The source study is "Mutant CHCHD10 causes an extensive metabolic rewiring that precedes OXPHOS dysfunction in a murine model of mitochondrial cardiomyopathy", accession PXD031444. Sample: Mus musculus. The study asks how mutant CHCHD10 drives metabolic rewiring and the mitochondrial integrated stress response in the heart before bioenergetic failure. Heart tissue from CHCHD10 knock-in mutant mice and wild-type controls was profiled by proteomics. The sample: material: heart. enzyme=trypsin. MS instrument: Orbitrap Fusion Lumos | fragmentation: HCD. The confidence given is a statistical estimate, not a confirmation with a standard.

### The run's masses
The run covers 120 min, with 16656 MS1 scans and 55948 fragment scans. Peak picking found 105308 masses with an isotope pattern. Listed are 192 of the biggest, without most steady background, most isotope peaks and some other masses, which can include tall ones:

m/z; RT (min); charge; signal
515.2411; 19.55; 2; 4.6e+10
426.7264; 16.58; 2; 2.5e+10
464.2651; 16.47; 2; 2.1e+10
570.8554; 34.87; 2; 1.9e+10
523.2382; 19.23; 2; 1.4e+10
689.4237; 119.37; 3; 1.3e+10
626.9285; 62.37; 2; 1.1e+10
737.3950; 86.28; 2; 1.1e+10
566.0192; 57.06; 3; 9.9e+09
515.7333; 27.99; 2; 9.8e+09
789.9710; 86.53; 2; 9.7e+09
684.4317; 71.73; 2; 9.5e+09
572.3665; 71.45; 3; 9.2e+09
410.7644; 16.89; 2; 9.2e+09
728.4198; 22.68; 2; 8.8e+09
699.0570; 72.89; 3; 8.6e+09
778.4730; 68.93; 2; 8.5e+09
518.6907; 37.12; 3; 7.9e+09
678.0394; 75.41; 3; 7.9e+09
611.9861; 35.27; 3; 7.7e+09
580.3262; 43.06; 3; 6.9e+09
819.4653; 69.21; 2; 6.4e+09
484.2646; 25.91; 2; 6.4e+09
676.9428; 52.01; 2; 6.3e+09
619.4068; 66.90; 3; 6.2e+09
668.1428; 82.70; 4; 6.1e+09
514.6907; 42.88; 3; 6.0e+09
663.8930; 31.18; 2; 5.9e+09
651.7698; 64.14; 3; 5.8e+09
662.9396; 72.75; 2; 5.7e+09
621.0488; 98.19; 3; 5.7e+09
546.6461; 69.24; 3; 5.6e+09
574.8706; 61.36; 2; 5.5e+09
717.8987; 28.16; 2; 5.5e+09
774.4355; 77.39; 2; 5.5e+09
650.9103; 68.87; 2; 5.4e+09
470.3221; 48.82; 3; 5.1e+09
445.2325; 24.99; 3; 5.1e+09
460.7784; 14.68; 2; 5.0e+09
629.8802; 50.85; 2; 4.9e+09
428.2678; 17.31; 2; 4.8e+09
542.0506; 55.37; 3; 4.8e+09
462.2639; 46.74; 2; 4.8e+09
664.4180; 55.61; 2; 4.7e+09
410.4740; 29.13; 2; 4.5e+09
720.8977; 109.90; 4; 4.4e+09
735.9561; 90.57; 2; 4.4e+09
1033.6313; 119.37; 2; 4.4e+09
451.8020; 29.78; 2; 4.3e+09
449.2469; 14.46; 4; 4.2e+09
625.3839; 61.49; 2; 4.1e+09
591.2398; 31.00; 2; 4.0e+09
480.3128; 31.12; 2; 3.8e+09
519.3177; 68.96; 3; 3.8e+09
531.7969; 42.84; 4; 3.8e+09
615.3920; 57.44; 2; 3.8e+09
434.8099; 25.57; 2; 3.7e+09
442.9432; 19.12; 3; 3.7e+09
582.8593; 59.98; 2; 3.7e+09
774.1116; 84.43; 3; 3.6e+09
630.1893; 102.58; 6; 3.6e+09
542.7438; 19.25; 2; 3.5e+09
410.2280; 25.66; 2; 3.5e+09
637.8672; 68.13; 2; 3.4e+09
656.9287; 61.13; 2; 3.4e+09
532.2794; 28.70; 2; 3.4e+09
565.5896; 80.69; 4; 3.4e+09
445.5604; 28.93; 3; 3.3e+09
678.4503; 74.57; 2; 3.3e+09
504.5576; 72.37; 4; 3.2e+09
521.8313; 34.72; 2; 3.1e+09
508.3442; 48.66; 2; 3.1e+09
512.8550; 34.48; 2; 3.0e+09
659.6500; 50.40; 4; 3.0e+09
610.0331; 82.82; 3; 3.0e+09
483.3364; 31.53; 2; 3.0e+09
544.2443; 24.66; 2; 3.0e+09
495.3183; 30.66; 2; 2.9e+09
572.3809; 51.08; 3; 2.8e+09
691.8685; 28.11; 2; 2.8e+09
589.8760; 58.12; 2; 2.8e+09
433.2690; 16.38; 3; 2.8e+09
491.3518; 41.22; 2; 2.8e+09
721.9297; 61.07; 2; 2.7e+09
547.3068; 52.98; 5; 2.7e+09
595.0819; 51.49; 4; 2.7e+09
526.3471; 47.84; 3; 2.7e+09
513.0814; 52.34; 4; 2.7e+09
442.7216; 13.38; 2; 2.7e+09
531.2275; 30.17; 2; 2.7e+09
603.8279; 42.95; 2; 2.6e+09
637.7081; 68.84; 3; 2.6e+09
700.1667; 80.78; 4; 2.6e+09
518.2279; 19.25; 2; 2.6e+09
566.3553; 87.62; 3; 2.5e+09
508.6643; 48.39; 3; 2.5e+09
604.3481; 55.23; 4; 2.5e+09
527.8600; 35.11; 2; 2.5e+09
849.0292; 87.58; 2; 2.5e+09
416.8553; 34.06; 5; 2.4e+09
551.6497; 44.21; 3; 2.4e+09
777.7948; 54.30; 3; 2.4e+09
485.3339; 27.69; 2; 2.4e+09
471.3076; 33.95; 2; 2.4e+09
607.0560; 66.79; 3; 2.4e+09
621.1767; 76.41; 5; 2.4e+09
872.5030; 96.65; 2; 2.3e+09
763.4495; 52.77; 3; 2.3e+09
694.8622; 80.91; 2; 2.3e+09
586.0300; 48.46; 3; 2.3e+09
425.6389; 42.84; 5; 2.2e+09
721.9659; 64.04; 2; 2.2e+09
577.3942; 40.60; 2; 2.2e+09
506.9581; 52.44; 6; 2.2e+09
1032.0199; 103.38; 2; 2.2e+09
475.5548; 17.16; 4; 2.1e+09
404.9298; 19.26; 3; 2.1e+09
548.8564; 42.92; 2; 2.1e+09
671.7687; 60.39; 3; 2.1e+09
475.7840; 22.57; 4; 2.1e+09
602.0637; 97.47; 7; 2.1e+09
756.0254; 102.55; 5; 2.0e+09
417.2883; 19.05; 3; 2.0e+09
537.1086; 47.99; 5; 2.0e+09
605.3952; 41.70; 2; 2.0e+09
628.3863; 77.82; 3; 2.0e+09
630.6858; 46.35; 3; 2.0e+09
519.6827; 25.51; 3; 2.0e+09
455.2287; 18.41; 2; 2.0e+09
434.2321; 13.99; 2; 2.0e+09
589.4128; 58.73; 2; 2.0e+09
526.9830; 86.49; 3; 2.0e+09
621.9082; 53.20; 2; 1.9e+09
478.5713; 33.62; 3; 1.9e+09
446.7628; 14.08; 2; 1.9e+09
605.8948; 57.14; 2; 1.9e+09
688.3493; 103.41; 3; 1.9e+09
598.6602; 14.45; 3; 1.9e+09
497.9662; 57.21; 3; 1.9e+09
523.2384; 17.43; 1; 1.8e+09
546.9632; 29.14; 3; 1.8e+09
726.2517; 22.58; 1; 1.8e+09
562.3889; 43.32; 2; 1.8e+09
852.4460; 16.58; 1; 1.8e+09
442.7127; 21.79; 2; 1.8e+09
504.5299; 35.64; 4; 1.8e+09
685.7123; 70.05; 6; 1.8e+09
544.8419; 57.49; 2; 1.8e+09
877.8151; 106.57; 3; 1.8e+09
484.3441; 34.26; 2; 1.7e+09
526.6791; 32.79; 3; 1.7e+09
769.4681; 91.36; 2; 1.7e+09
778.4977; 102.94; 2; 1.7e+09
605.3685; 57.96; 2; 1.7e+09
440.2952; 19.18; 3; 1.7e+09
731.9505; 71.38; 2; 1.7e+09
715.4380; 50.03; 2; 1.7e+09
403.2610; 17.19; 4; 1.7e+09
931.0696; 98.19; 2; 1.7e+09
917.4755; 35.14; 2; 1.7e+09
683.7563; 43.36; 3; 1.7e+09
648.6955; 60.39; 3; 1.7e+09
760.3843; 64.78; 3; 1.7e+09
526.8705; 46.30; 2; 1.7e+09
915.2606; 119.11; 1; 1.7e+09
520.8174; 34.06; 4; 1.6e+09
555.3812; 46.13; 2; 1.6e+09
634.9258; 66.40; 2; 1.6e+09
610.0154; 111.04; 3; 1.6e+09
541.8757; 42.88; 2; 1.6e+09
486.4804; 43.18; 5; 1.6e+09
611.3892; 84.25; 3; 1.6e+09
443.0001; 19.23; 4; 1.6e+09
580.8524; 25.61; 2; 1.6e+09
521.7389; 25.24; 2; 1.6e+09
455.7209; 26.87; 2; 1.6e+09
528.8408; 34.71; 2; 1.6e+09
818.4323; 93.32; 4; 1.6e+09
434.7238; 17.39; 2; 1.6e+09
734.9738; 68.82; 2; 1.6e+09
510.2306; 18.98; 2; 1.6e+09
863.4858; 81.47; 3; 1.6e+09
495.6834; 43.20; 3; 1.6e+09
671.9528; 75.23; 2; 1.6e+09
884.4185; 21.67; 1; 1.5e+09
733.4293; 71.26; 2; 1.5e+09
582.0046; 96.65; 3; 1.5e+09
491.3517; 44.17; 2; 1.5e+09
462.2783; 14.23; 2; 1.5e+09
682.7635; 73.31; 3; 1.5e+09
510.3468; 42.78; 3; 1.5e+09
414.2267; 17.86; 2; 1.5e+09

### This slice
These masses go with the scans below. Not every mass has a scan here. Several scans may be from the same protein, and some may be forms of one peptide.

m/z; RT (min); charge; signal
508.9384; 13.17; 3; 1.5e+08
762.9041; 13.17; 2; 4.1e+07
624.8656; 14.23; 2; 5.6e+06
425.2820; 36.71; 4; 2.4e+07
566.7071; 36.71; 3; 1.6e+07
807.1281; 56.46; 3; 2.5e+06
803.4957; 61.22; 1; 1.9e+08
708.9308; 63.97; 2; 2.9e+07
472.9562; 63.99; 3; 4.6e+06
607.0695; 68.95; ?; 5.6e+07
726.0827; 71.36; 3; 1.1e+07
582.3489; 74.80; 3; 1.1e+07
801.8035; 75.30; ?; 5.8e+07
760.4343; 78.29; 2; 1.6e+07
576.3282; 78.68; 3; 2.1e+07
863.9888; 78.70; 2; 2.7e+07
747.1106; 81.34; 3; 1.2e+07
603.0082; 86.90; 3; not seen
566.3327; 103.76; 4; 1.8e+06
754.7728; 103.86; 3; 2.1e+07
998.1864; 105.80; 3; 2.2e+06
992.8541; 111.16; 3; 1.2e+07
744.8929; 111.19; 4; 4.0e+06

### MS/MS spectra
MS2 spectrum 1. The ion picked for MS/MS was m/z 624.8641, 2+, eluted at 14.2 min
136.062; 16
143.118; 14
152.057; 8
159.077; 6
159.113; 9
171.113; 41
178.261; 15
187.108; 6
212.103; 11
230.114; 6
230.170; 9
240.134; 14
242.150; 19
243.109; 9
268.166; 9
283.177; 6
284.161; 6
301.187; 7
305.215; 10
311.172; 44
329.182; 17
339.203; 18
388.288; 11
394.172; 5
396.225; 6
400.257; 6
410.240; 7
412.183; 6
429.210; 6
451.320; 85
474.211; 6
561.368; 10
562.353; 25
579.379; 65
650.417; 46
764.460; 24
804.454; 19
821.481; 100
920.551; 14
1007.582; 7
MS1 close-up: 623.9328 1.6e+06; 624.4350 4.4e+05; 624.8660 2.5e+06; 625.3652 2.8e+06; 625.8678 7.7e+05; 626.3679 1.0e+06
Fragment matches:
a2 143.118
internal AS 159.077
internal SV-28 159.113
b2 171.113
internal SV 187.108
internal AAS-18 212.103
internal AAS 230.114
b3 242.150
internal GNA 243.109
a4 301.187
tag ion 305.215
b4-18 311.172
b4 329.182
b5-18 410.240
y1 451.320
y2-18 561.368
y2-17 562.353
y2 579.379
y3 650.417
y4 764.460
y5-17 804.454
y5 821.481
y6 920.551
y7 1007.582
Candidate: VAASVGNAQK(tmtpro) 99%

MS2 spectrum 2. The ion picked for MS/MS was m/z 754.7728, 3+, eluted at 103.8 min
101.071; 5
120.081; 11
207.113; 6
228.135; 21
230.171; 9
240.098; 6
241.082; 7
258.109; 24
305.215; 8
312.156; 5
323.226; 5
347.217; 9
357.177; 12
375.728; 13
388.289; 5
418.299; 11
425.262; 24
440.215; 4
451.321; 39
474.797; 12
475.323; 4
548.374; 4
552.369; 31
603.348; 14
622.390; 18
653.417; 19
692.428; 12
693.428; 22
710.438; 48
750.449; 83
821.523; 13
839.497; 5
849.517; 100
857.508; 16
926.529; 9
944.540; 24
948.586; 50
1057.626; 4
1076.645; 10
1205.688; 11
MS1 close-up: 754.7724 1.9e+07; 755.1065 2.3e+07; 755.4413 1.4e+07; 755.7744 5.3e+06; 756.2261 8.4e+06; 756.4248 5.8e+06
Fragment matches:
immonium Q 101.071
immonium F 120.081
internal VQ 228.135
internal QE-18 240.098
internal QE 258.109
tag ion 305.215
internal VQE 357.177
b1 418.299
y1 451.321
b2 475.323
y2 552.369
b3 622.390
y3 653.417
y4-18 692.428
b4 693.428
y4 710.438
b5 750.449
a6 821.523
y5-18 839.497
b6 849.517
y5 857.508
y6-18 926.529
y6 944.540
b7 948.586
y7 1057.626
b8 1076.645
b9 1205.688
Candidate: (tmtpro)-LGFAGVVQEISFGTTK(tmtpro) 99%

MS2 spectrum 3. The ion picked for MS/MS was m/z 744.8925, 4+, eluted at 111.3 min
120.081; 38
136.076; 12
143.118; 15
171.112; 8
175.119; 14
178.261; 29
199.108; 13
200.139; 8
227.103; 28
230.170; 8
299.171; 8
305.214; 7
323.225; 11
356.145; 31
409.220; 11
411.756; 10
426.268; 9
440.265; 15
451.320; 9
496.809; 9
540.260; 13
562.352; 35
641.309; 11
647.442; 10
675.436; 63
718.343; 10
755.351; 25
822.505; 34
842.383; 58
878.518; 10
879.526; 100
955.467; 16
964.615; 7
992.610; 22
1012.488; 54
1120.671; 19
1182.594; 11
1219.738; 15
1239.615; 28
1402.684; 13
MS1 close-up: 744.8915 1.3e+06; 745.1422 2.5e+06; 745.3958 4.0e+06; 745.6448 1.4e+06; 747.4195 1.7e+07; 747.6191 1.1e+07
Fragment matches:
immonium F 120.081
immonium Y 136.076
internal LG-28 143.118
internal LG 171.112
y1 175.119
internal PE-28 199.108
internal PE 227.103
internal GIQ 299.171
tag ion 305.214
internal PEE 356.145
y3 409.220
y4 540.260
b3 562.352
y5 641.309
a4 647.442
b4 675.436
y6 755.351
b5 822.505
y7 842.383
b6 879.526
y8 955.467
a7 964.615
b7 992.610
y9 1012.488
b8 1120.671
y11 1182.594
b9 1219.738
y12 1239.615
y13 1402.684
Candidate: (tmtpro)-SLGLFGIQVPEEYGGLGLSNTMYAR 99%

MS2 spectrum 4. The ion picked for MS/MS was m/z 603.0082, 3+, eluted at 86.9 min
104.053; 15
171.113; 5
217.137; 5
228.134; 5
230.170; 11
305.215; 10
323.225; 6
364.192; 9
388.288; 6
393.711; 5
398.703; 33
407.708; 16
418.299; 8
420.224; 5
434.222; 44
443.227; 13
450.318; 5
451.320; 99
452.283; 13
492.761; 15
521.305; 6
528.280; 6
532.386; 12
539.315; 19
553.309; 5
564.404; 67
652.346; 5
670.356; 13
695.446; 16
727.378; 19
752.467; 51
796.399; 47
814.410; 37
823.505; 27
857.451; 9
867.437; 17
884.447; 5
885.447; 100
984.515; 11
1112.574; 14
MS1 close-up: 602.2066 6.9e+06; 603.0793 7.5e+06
Fragment matches:
immonium M 104.053
internal AV 171.113
internal VAG 228.134
tag ion 305.215
y1 451.320
b1 452.283
b2-18 521.305
b2 539.315
y2 564.404
b3-18 652.346
b3 670.356
y3 695.446
b4 727.378
y4 752.467
b5-18 796.399
b5 814.410
y5 823.505
a6 857.451
b6-18 867.437
b6 885.447
b7 984.515
b9 1112.574
Candidate: (tmtpro)-FSMGSAVAGMLK(tmtpro) 99%

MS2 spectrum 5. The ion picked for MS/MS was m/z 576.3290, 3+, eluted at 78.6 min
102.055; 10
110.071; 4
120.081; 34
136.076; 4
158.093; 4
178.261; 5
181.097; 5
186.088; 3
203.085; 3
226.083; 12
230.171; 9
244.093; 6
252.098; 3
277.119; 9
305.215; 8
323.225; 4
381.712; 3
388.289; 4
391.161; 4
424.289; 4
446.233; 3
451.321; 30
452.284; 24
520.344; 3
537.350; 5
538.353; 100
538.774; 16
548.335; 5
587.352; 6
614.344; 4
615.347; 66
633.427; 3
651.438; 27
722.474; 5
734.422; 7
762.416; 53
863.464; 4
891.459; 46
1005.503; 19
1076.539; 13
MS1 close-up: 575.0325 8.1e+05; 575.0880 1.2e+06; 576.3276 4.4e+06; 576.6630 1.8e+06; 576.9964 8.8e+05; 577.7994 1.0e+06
Fragment matches:
immonium E 102.055
immonium F 120.081
immonium Y 136.076
internal NA-28 158.093
internal NA 186.088
internal EN-18 226.083
internal EN 244.093
internal FE 277.119
tag ion 305.215
internal FEN 391.161
a1 424.289
y1 451.321
b1 452.284
y2-18 520.344
y2 538.353
a2 587.352
b2 615.347
y3-18 633.427
y3 651.438
y4 722.474
a3 734.422
b3 762.416
a4 863.464
b4 891.459
b5 1005.503
b6 1076.539
Candidate: (tmtpro)-FYFENALSK(tmtpro) 99%

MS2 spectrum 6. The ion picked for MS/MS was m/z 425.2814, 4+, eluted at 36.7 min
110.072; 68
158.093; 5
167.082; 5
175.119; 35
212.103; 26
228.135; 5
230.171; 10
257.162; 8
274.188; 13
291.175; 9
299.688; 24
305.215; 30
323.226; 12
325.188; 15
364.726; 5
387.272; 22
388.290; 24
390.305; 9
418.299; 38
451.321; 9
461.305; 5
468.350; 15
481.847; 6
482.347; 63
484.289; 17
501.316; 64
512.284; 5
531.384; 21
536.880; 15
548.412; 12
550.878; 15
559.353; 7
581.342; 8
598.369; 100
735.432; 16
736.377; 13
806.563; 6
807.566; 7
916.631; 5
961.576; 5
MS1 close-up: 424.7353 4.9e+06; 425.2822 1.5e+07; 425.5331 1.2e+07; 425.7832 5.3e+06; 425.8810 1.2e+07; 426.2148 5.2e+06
Fragment matches:
immonium H 110.072
y1-17 158.093
y1 175.119
internal PN 212.103
internal NI 228.135
y2-17 257.162
y2 274.188
y5-17^2+ 291.175
y5^2+ 299.688
tag ion 305.215
internal PNI 325.188
y3 387.272
a1 390.305
b1 418.299
b3^2+ 482.347
y4-17 484.289
y4 501.316
b2 531.384
b4^2+ 550.878
y5-17 581.342
y5 598.369
y6 735.432
Candidate: (tmtpro)-LLK(tmtpro)HPNIVR 99%

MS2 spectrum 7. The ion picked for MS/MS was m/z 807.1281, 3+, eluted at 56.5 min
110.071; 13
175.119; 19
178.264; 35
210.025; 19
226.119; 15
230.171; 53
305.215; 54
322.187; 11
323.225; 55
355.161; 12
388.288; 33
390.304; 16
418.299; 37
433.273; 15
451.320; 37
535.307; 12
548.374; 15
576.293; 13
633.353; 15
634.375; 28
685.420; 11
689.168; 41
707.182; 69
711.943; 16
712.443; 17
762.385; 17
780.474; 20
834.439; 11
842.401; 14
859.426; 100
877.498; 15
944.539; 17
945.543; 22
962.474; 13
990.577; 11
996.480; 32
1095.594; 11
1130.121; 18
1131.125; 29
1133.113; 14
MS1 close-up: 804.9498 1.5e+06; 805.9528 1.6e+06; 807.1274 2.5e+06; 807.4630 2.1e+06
Fragment matches:
immonium H 110.071
y1 175.119
tag ion 305.215
a1 390.304
b1 418.299
y4 576.293
b8^2+ 711.943
b8^2+ M+1 712.443
b9^2+ 780.474
y6-17 842.401
y6 859.426
b6 877.498
b7 990.577
y7 996.480
Candidate: (tmtpro)-ITASEALK(tmtpro)HPWIC(cam)QR at M+1 99%

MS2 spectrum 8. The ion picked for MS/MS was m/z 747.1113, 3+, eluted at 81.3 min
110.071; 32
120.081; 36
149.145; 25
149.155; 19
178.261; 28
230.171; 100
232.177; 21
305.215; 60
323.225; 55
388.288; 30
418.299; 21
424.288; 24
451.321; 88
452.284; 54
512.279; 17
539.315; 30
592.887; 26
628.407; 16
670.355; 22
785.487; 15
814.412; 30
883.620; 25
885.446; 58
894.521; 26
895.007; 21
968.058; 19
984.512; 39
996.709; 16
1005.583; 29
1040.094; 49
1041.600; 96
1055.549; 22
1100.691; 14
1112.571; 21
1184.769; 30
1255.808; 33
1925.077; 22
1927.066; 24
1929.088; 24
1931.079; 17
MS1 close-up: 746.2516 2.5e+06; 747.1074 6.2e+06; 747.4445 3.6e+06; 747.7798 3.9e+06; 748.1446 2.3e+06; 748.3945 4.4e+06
Against scan 4, this peptide measures about 432.31 Da heavier. Recurring here: that scan's b1, b2, b3, b5, b6, b7, b9 and y1. Shifted by that mass: that scan's y2 to 996.709 (y3 here), y4 to 1184.769 (y5 here), y5 to 1255.808 (y6 here).
Fragment matches:
immonium F 120.081
tag ion 305.215
a1 424.288
y1 451.321
b1 452.284
b2 539.315
y5^2+ 592.887
y6^2+ 628.407
b3 670.355
y10^2+ 785.487
b5 814.412
y2 883.620
b6 885.446
y12^2+ 894.521
b12^2+ 895.007
b7 984.512
y3 996.709
b8 1055.549
b9 1112.571
y5 1184.769
y6 1255.808
Candidate: (tmtpro)-FSMGSAVAGMLK(tmtpro)K(tmtpro) 99%

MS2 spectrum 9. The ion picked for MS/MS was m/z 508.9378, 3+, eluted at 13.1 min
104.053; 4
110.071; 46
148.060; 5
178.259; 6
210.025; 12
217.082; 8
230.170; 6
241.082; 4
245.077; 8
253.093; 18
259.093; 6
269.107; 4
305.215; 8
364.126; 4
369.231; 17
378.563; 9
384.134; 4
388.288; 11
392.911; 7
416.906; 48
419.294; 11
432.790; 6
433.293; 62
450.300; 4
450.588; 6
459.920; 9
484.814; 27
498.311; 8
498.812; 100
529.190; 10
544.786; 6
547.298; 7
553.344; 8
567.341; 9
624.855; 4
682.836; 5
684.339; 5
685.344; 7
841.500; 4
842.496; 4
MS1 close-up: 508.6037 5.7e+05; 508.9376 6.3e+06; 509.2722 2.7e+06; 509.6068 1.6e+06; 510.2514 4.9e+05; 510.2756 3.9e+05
Fragment matches:
immonium M 104.053
immonium H 110.071
y1 148.060
internal DE-28 217.082
internal DE 245.077
internal HD 253.093
y2-18 259.093
internal MH 269.107
tag ion 305.215
internal MHD 384.134
b2^2+ 433.293
b3^2+ 498.812
y4 529.190
b4^2+ 567.341
b5^2+ 624.855
Candidate: (tmtpro)-QK(tmtpro)MHDEE 98%

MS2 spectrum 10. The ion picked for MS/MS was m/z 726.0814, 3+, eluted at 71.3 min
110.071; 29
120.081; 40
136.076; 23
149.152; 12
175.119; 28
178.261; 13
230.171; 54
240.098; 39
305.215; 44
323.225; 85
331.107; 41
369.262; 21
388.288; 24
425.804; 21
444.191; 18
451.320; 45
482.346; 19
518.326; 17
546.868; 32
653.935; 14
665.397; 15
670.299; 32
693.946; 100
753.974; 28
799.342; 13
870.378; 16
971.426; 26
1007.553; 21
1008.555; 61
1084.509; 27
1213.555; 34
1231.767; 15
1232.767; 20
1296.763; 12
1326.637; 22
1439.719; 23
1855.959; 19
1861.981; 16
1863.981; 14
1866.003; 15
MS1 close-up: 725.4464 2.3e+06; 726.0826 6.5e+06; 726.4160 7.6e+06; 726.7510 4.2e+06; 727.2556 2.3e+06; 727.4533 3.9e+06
Fragment matches:
immonium Y 136.076
y1 175.119
tag ion 305.215
b1^2+ 369.262
b2^2+ 425.804
b3^2+ 482.346
b4^2+ 546.868
b6^2+ 653.935
y5 670.299
b8^2+ 753.974
y6 799.342
y7 870.378
y8 971.426
y9 1084.509
y10 1213.555
y11 1326.637
y12 1439.719
Candidate: (tmtpro)-K(tmtpro)LIELTAEYAC(cam)TR 99%

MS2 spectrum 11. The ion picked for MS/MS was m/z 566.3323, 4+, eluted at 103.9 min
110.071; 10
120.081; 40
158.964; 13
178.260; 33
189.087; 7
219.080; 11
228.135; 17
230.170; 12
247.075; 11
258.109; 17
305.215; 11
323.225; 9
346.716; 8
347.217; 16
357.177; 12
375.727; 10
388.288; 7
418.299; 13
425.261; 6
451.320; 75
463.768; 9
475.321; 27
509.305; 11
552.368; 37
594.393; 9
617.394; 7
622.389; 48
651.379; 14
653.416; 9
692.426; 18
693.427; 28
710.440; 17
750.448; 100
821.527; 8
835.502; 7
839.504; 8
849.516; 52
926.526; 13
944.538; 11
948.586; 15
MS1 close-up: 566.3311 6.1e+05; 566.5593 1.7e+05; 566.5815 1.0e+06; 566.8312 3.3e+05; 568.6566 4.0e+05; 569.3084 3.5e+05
The same neutral mass as scan 2, in a different charge state and at about the same time. Shared peaks include scan 2's b5, b6, b7, y1, y2, y3, y4 and y6.
Fragment matches:
immonium F 120.081
internal VQ 228.135
internal QE 258.109
tag ion 305.215
y4-18^2+ 346.716
internal VQE 357.177
b1 418.299
y1 451.320
y6-18^2+ 463.768
b2 475.321
y2 552.368
a3 594.393
b3 622.389
y3 653.416
y4-18 692.426
b4 693.427
y4 710.440
b5 750.448
a6 821.527
y5-18 839.504
b6 849.516
y6-18 926.526
y6 944.538
b7 948.586
Candidate: (tmtpro)-LGFAGVVQEISFGTTK(tmtpro) 99%

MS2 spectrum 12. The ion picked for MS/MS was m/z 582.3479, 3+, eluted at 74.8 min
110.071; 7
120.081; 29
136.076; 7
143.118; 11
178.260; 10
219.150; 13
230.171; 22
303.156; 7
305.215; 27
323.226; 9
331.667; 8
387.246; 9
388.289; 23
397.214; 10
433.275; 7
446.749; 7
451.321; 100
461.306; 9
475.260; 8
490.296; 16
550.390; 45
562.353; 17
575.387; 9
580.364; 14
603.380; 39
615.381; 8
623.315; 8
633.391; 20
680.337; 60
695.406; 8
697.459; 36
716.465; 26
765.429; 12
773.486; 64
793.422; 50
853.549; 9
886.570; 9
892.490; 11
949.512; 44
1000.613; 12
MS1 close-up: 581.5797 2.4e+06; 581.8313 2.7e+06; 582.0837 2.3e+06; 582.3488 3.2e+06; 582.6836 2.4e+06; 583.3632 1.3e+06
Fragment matches:
immonium F 120.081
tag ion 305.215
y1 451.321
y2 550.390
y9-18^2+ 603.380
b3 623.315
b4 680.337
y3 697.459
a5 765.429
b5 793.422
y5 853.549
b6 892.490
b7 949.512
Candidate: (tmtpro)-C(cam)GTGIVGVFVK(tmtpro) 99%

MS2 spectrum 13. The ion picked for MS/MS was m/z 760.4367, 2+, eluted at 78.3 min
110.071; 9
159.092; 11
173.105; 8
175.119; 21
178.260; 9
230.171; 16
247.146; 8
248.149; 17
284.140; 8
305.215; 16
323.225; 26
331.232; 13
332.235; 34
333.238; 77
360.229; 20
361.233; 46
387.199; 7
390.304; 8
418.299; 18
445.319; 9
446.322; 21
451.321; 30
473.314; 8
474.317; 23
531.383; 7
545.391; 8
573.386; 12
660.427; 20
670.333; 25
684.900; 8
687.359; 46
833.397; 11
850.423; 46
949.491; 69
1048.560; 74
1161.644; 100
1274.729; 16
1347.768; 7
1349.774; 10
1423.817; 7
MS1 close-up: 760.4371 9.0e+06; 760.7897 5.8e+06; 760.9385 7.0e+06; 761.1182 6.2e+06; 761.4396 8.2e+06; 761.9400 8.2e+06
Fragment matches: none made
Candidate: no reliable match

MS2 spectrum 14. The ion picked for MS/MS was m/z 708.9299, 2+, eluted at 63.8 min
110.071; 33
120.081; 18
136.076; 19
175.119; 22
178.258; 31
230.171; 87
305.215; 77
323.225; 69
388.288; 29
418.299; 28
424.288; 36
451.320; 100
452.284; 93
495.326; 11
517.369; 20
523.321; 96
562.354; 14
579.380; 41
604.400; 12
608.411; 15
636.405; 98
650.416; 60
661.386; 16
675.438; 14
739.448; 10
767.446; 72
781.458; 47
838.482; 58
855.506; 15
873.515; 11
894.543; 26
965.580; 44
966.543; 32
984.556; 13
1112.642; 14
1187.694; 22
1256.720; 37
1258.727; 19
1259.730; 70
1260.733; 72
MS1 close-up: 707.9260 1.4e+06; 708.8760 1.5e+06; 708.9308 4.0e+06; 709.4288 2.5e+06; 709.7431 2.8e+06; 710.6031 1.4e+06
Fragment matches:
immonium F 120.081
tag ion 305.215
a1 424.288
y1 451.320
b1 452.284
a2 495.326
b2 523.321
y2-17 562.354
y2 579.380
a3 608.411
b3 636.405
y3 650.416
a4 739.448
b4 767.446
y4 781.458
b5 838.482
y5 894.543
y6 965.580
b6 966.543
Candidate: (tmtpro)-FALMAQK(tmtpro) 99%

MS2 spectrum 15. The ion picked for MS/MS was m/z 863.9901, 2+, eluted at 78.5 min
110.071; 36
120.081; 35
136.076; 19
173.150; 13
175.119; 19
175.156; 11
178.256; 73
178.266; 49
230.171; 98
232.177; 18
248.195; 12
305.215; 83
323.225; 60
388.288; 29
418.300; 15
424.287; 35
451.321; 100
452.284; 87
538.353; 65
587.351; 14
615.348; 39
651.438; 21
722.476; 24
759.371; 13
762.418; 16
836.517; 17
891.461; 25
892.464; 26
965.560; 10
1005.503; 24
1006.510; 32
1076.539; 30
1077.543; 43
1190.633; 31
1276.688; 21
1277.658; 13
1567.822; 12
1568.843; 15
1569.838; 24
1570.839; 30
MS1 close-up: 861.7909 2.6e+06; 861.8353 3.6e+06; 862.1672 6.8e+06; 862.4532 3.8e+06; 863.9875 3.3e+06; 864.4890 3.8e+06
The same neutral mass as scan 5, in a different charge state and at about the same time. The peaks in common include that scan's b3, b4, b5, b6, y1, y2, y3 and y4.
Fragment matches:
immonium F 120.081
immonium Y 136.076
tag ion 305.215
a1 424.287
y1 451.321
b1 452.284
y2 538.353
a2 587.351
b2 615.348
y3 651.438
y4 722.476
b3 762.418
y5 836.517
b4 891.461
b4 M+1 892.464
y6 965.560
b5 1005.503
b6 1076.539
Candidate: (tmtpro)-FYFENALSK(tmtpro) 99%

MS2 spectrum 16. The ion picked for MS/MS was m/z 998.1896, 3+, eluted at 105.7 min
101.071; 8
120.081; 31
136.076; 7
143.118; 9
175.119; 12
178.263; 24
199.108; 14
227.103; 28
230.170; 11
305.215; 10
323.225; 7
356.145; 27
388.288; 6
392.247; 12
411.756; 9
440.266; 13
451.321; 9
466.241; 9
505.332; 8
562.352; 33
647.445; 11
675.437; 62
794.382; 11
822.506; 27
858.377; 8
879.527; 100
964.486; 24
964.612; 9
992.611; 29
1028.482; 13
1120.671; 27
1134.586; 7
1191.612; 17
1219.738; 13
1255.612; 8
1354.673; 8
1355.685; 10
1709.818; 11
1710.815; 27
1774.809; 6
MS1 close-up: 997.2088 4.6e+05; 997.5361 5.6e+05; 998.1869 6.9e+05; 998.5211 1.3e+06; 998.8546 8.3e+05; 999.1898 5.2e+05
Relative to scan 3, the neutral mass is about 16.01 Da heavier. Recurring here: scan 3's b3, b4, b5, b6, b7, b8, b9 and y1. Moved by the same mass: that scan's y7 to 858.377, y9 to 1028.482, y12 to 1255.612.
Fragment matches:
immonium Q 101.071
immonium F 120.081
immonium Y 136.076
y1 175.119
internal PE-28 199.108
internal PE 227.103
tag ion 305.215
internal PEE 356.145
b1 392.247
b2 505.332
b3 562.352
a4 647.445
b4 675.437
y7-64 794.382
b5 822.506
y7 858.377
b6 879.527
y9-64 964.486
a7 964.612
b7 992.611
y9 1028.482
b8 1120.671
y11-64 1134.586
y12-64 1191.612
b9 1219.738
y12 1255.612
y13-64 1354.673
y13-64 M+1 1355.685
y16-64 1709.818
Candidate: (tmtpro)-SLGLFGIQVPEEYGGLGLSNTM(ox)YAR 99%

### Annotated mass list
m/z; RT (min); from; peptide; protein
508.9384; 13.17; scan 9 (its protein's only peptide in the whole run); (tmtpro)-QK(tmtpro)MHDEE; Uncharacterized protein (Q61931) (rests on one peptide)
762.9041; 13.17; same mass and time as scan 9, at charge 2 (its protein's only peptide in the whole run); (tmtpro)-QK(tmtpro)MHDEE; Uncharacterized protein (Q61931) (rests on one peptide)
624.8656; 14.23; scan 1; VAASVGNAQK(tmtpro); Pdlim1
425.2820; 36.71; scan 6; (tmtpro)-LLK(tmtpro)HPNIVR; Camk2d (or a close relative)
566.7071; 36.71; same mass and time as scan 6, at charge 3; (tmtpro)-LLK(tmtpro)HPNIVR; Camk2d (or a close relative)
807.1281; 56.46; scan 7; (tmtpro)-ITASEALK(tmtpro)HPWIC(cam)QR at M+1; Camk2d
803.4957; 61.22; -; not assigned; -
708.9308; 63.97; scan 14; (tmtpro)-FALMAQK(tmtpro); Acad9
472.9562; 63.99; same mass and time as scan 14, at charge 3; (tmtpro)-FALMAQK(tmtpro); Acad9
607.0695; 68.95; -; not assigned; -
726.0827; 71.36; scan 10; (tmtpro)-K(tmtpro)LIELTAEYAC(cam)TR; Acad9
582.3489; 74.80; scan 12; (tmtpro)-C(cam)GTGIVGVFVK(tmtpro); Pdlim1
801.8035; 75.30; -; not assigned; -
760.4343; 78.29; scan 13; not assigned; -
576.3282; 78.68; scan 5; (tmtpro)-FYFENALSK(tmtpro); Camk2d
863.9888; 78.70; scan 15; (tmtpro)-FYFENALSK(tmtpro); Camk2d
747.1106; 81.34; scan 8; (tmtpro)-FSMGSAVAGMLK(tmtpro)K(tmtpro); Acad9
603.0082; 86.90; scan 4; (tmtpro)-FSMGSAVAGMLK(tmtpro); Acad9
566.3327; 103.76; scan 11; (tmtpro)-LGFAGVVQEISFGTTK(tmtpro); Cct5
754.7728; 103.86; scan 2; (tmtpro)-LGFAGVVQEISFGTTK(tmtpro); Cct5
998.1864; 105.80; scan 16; (tmtpro)-SLGLFGIQVPEEYGGLGLSNTM(ox)YAR; Acad9
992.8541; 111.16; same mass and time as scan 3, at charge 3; (tmtpro)-SLGLFGIQVPEEYGGLGLSNTMYAR; Acad9
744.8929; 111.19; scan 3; (tmtpro)-SLGLFGIQVPEEYGGLGLSNTMYAR; Acad9

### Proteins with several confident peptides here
- Scans 1 and 12: 2 peptides of PDZ and LIM domain protein 1 (Pdlim1, O70400). These scans cover residues 245-254 and 261-271 of its 327 residues.
- Scans 3, 4, 8, 10, 14 and 16: 5 peptides of Complex I assembly factor ACAD9, mitochondrial (Acad9, Q8JZN5). These scans cover residues 107-131, 309-333 and 350-356 of its 625 residues.
- Scans 5, 6, 7 and 15: 3 peptides of Calcium/calmodulin-dependent protein kinase type II subunit delta (Camk2d, Q6PHZ2). These scans cover residues 67-75, 261-275 and 397-405 of its 499 residues. 1 of the peptides could also come from a close relative.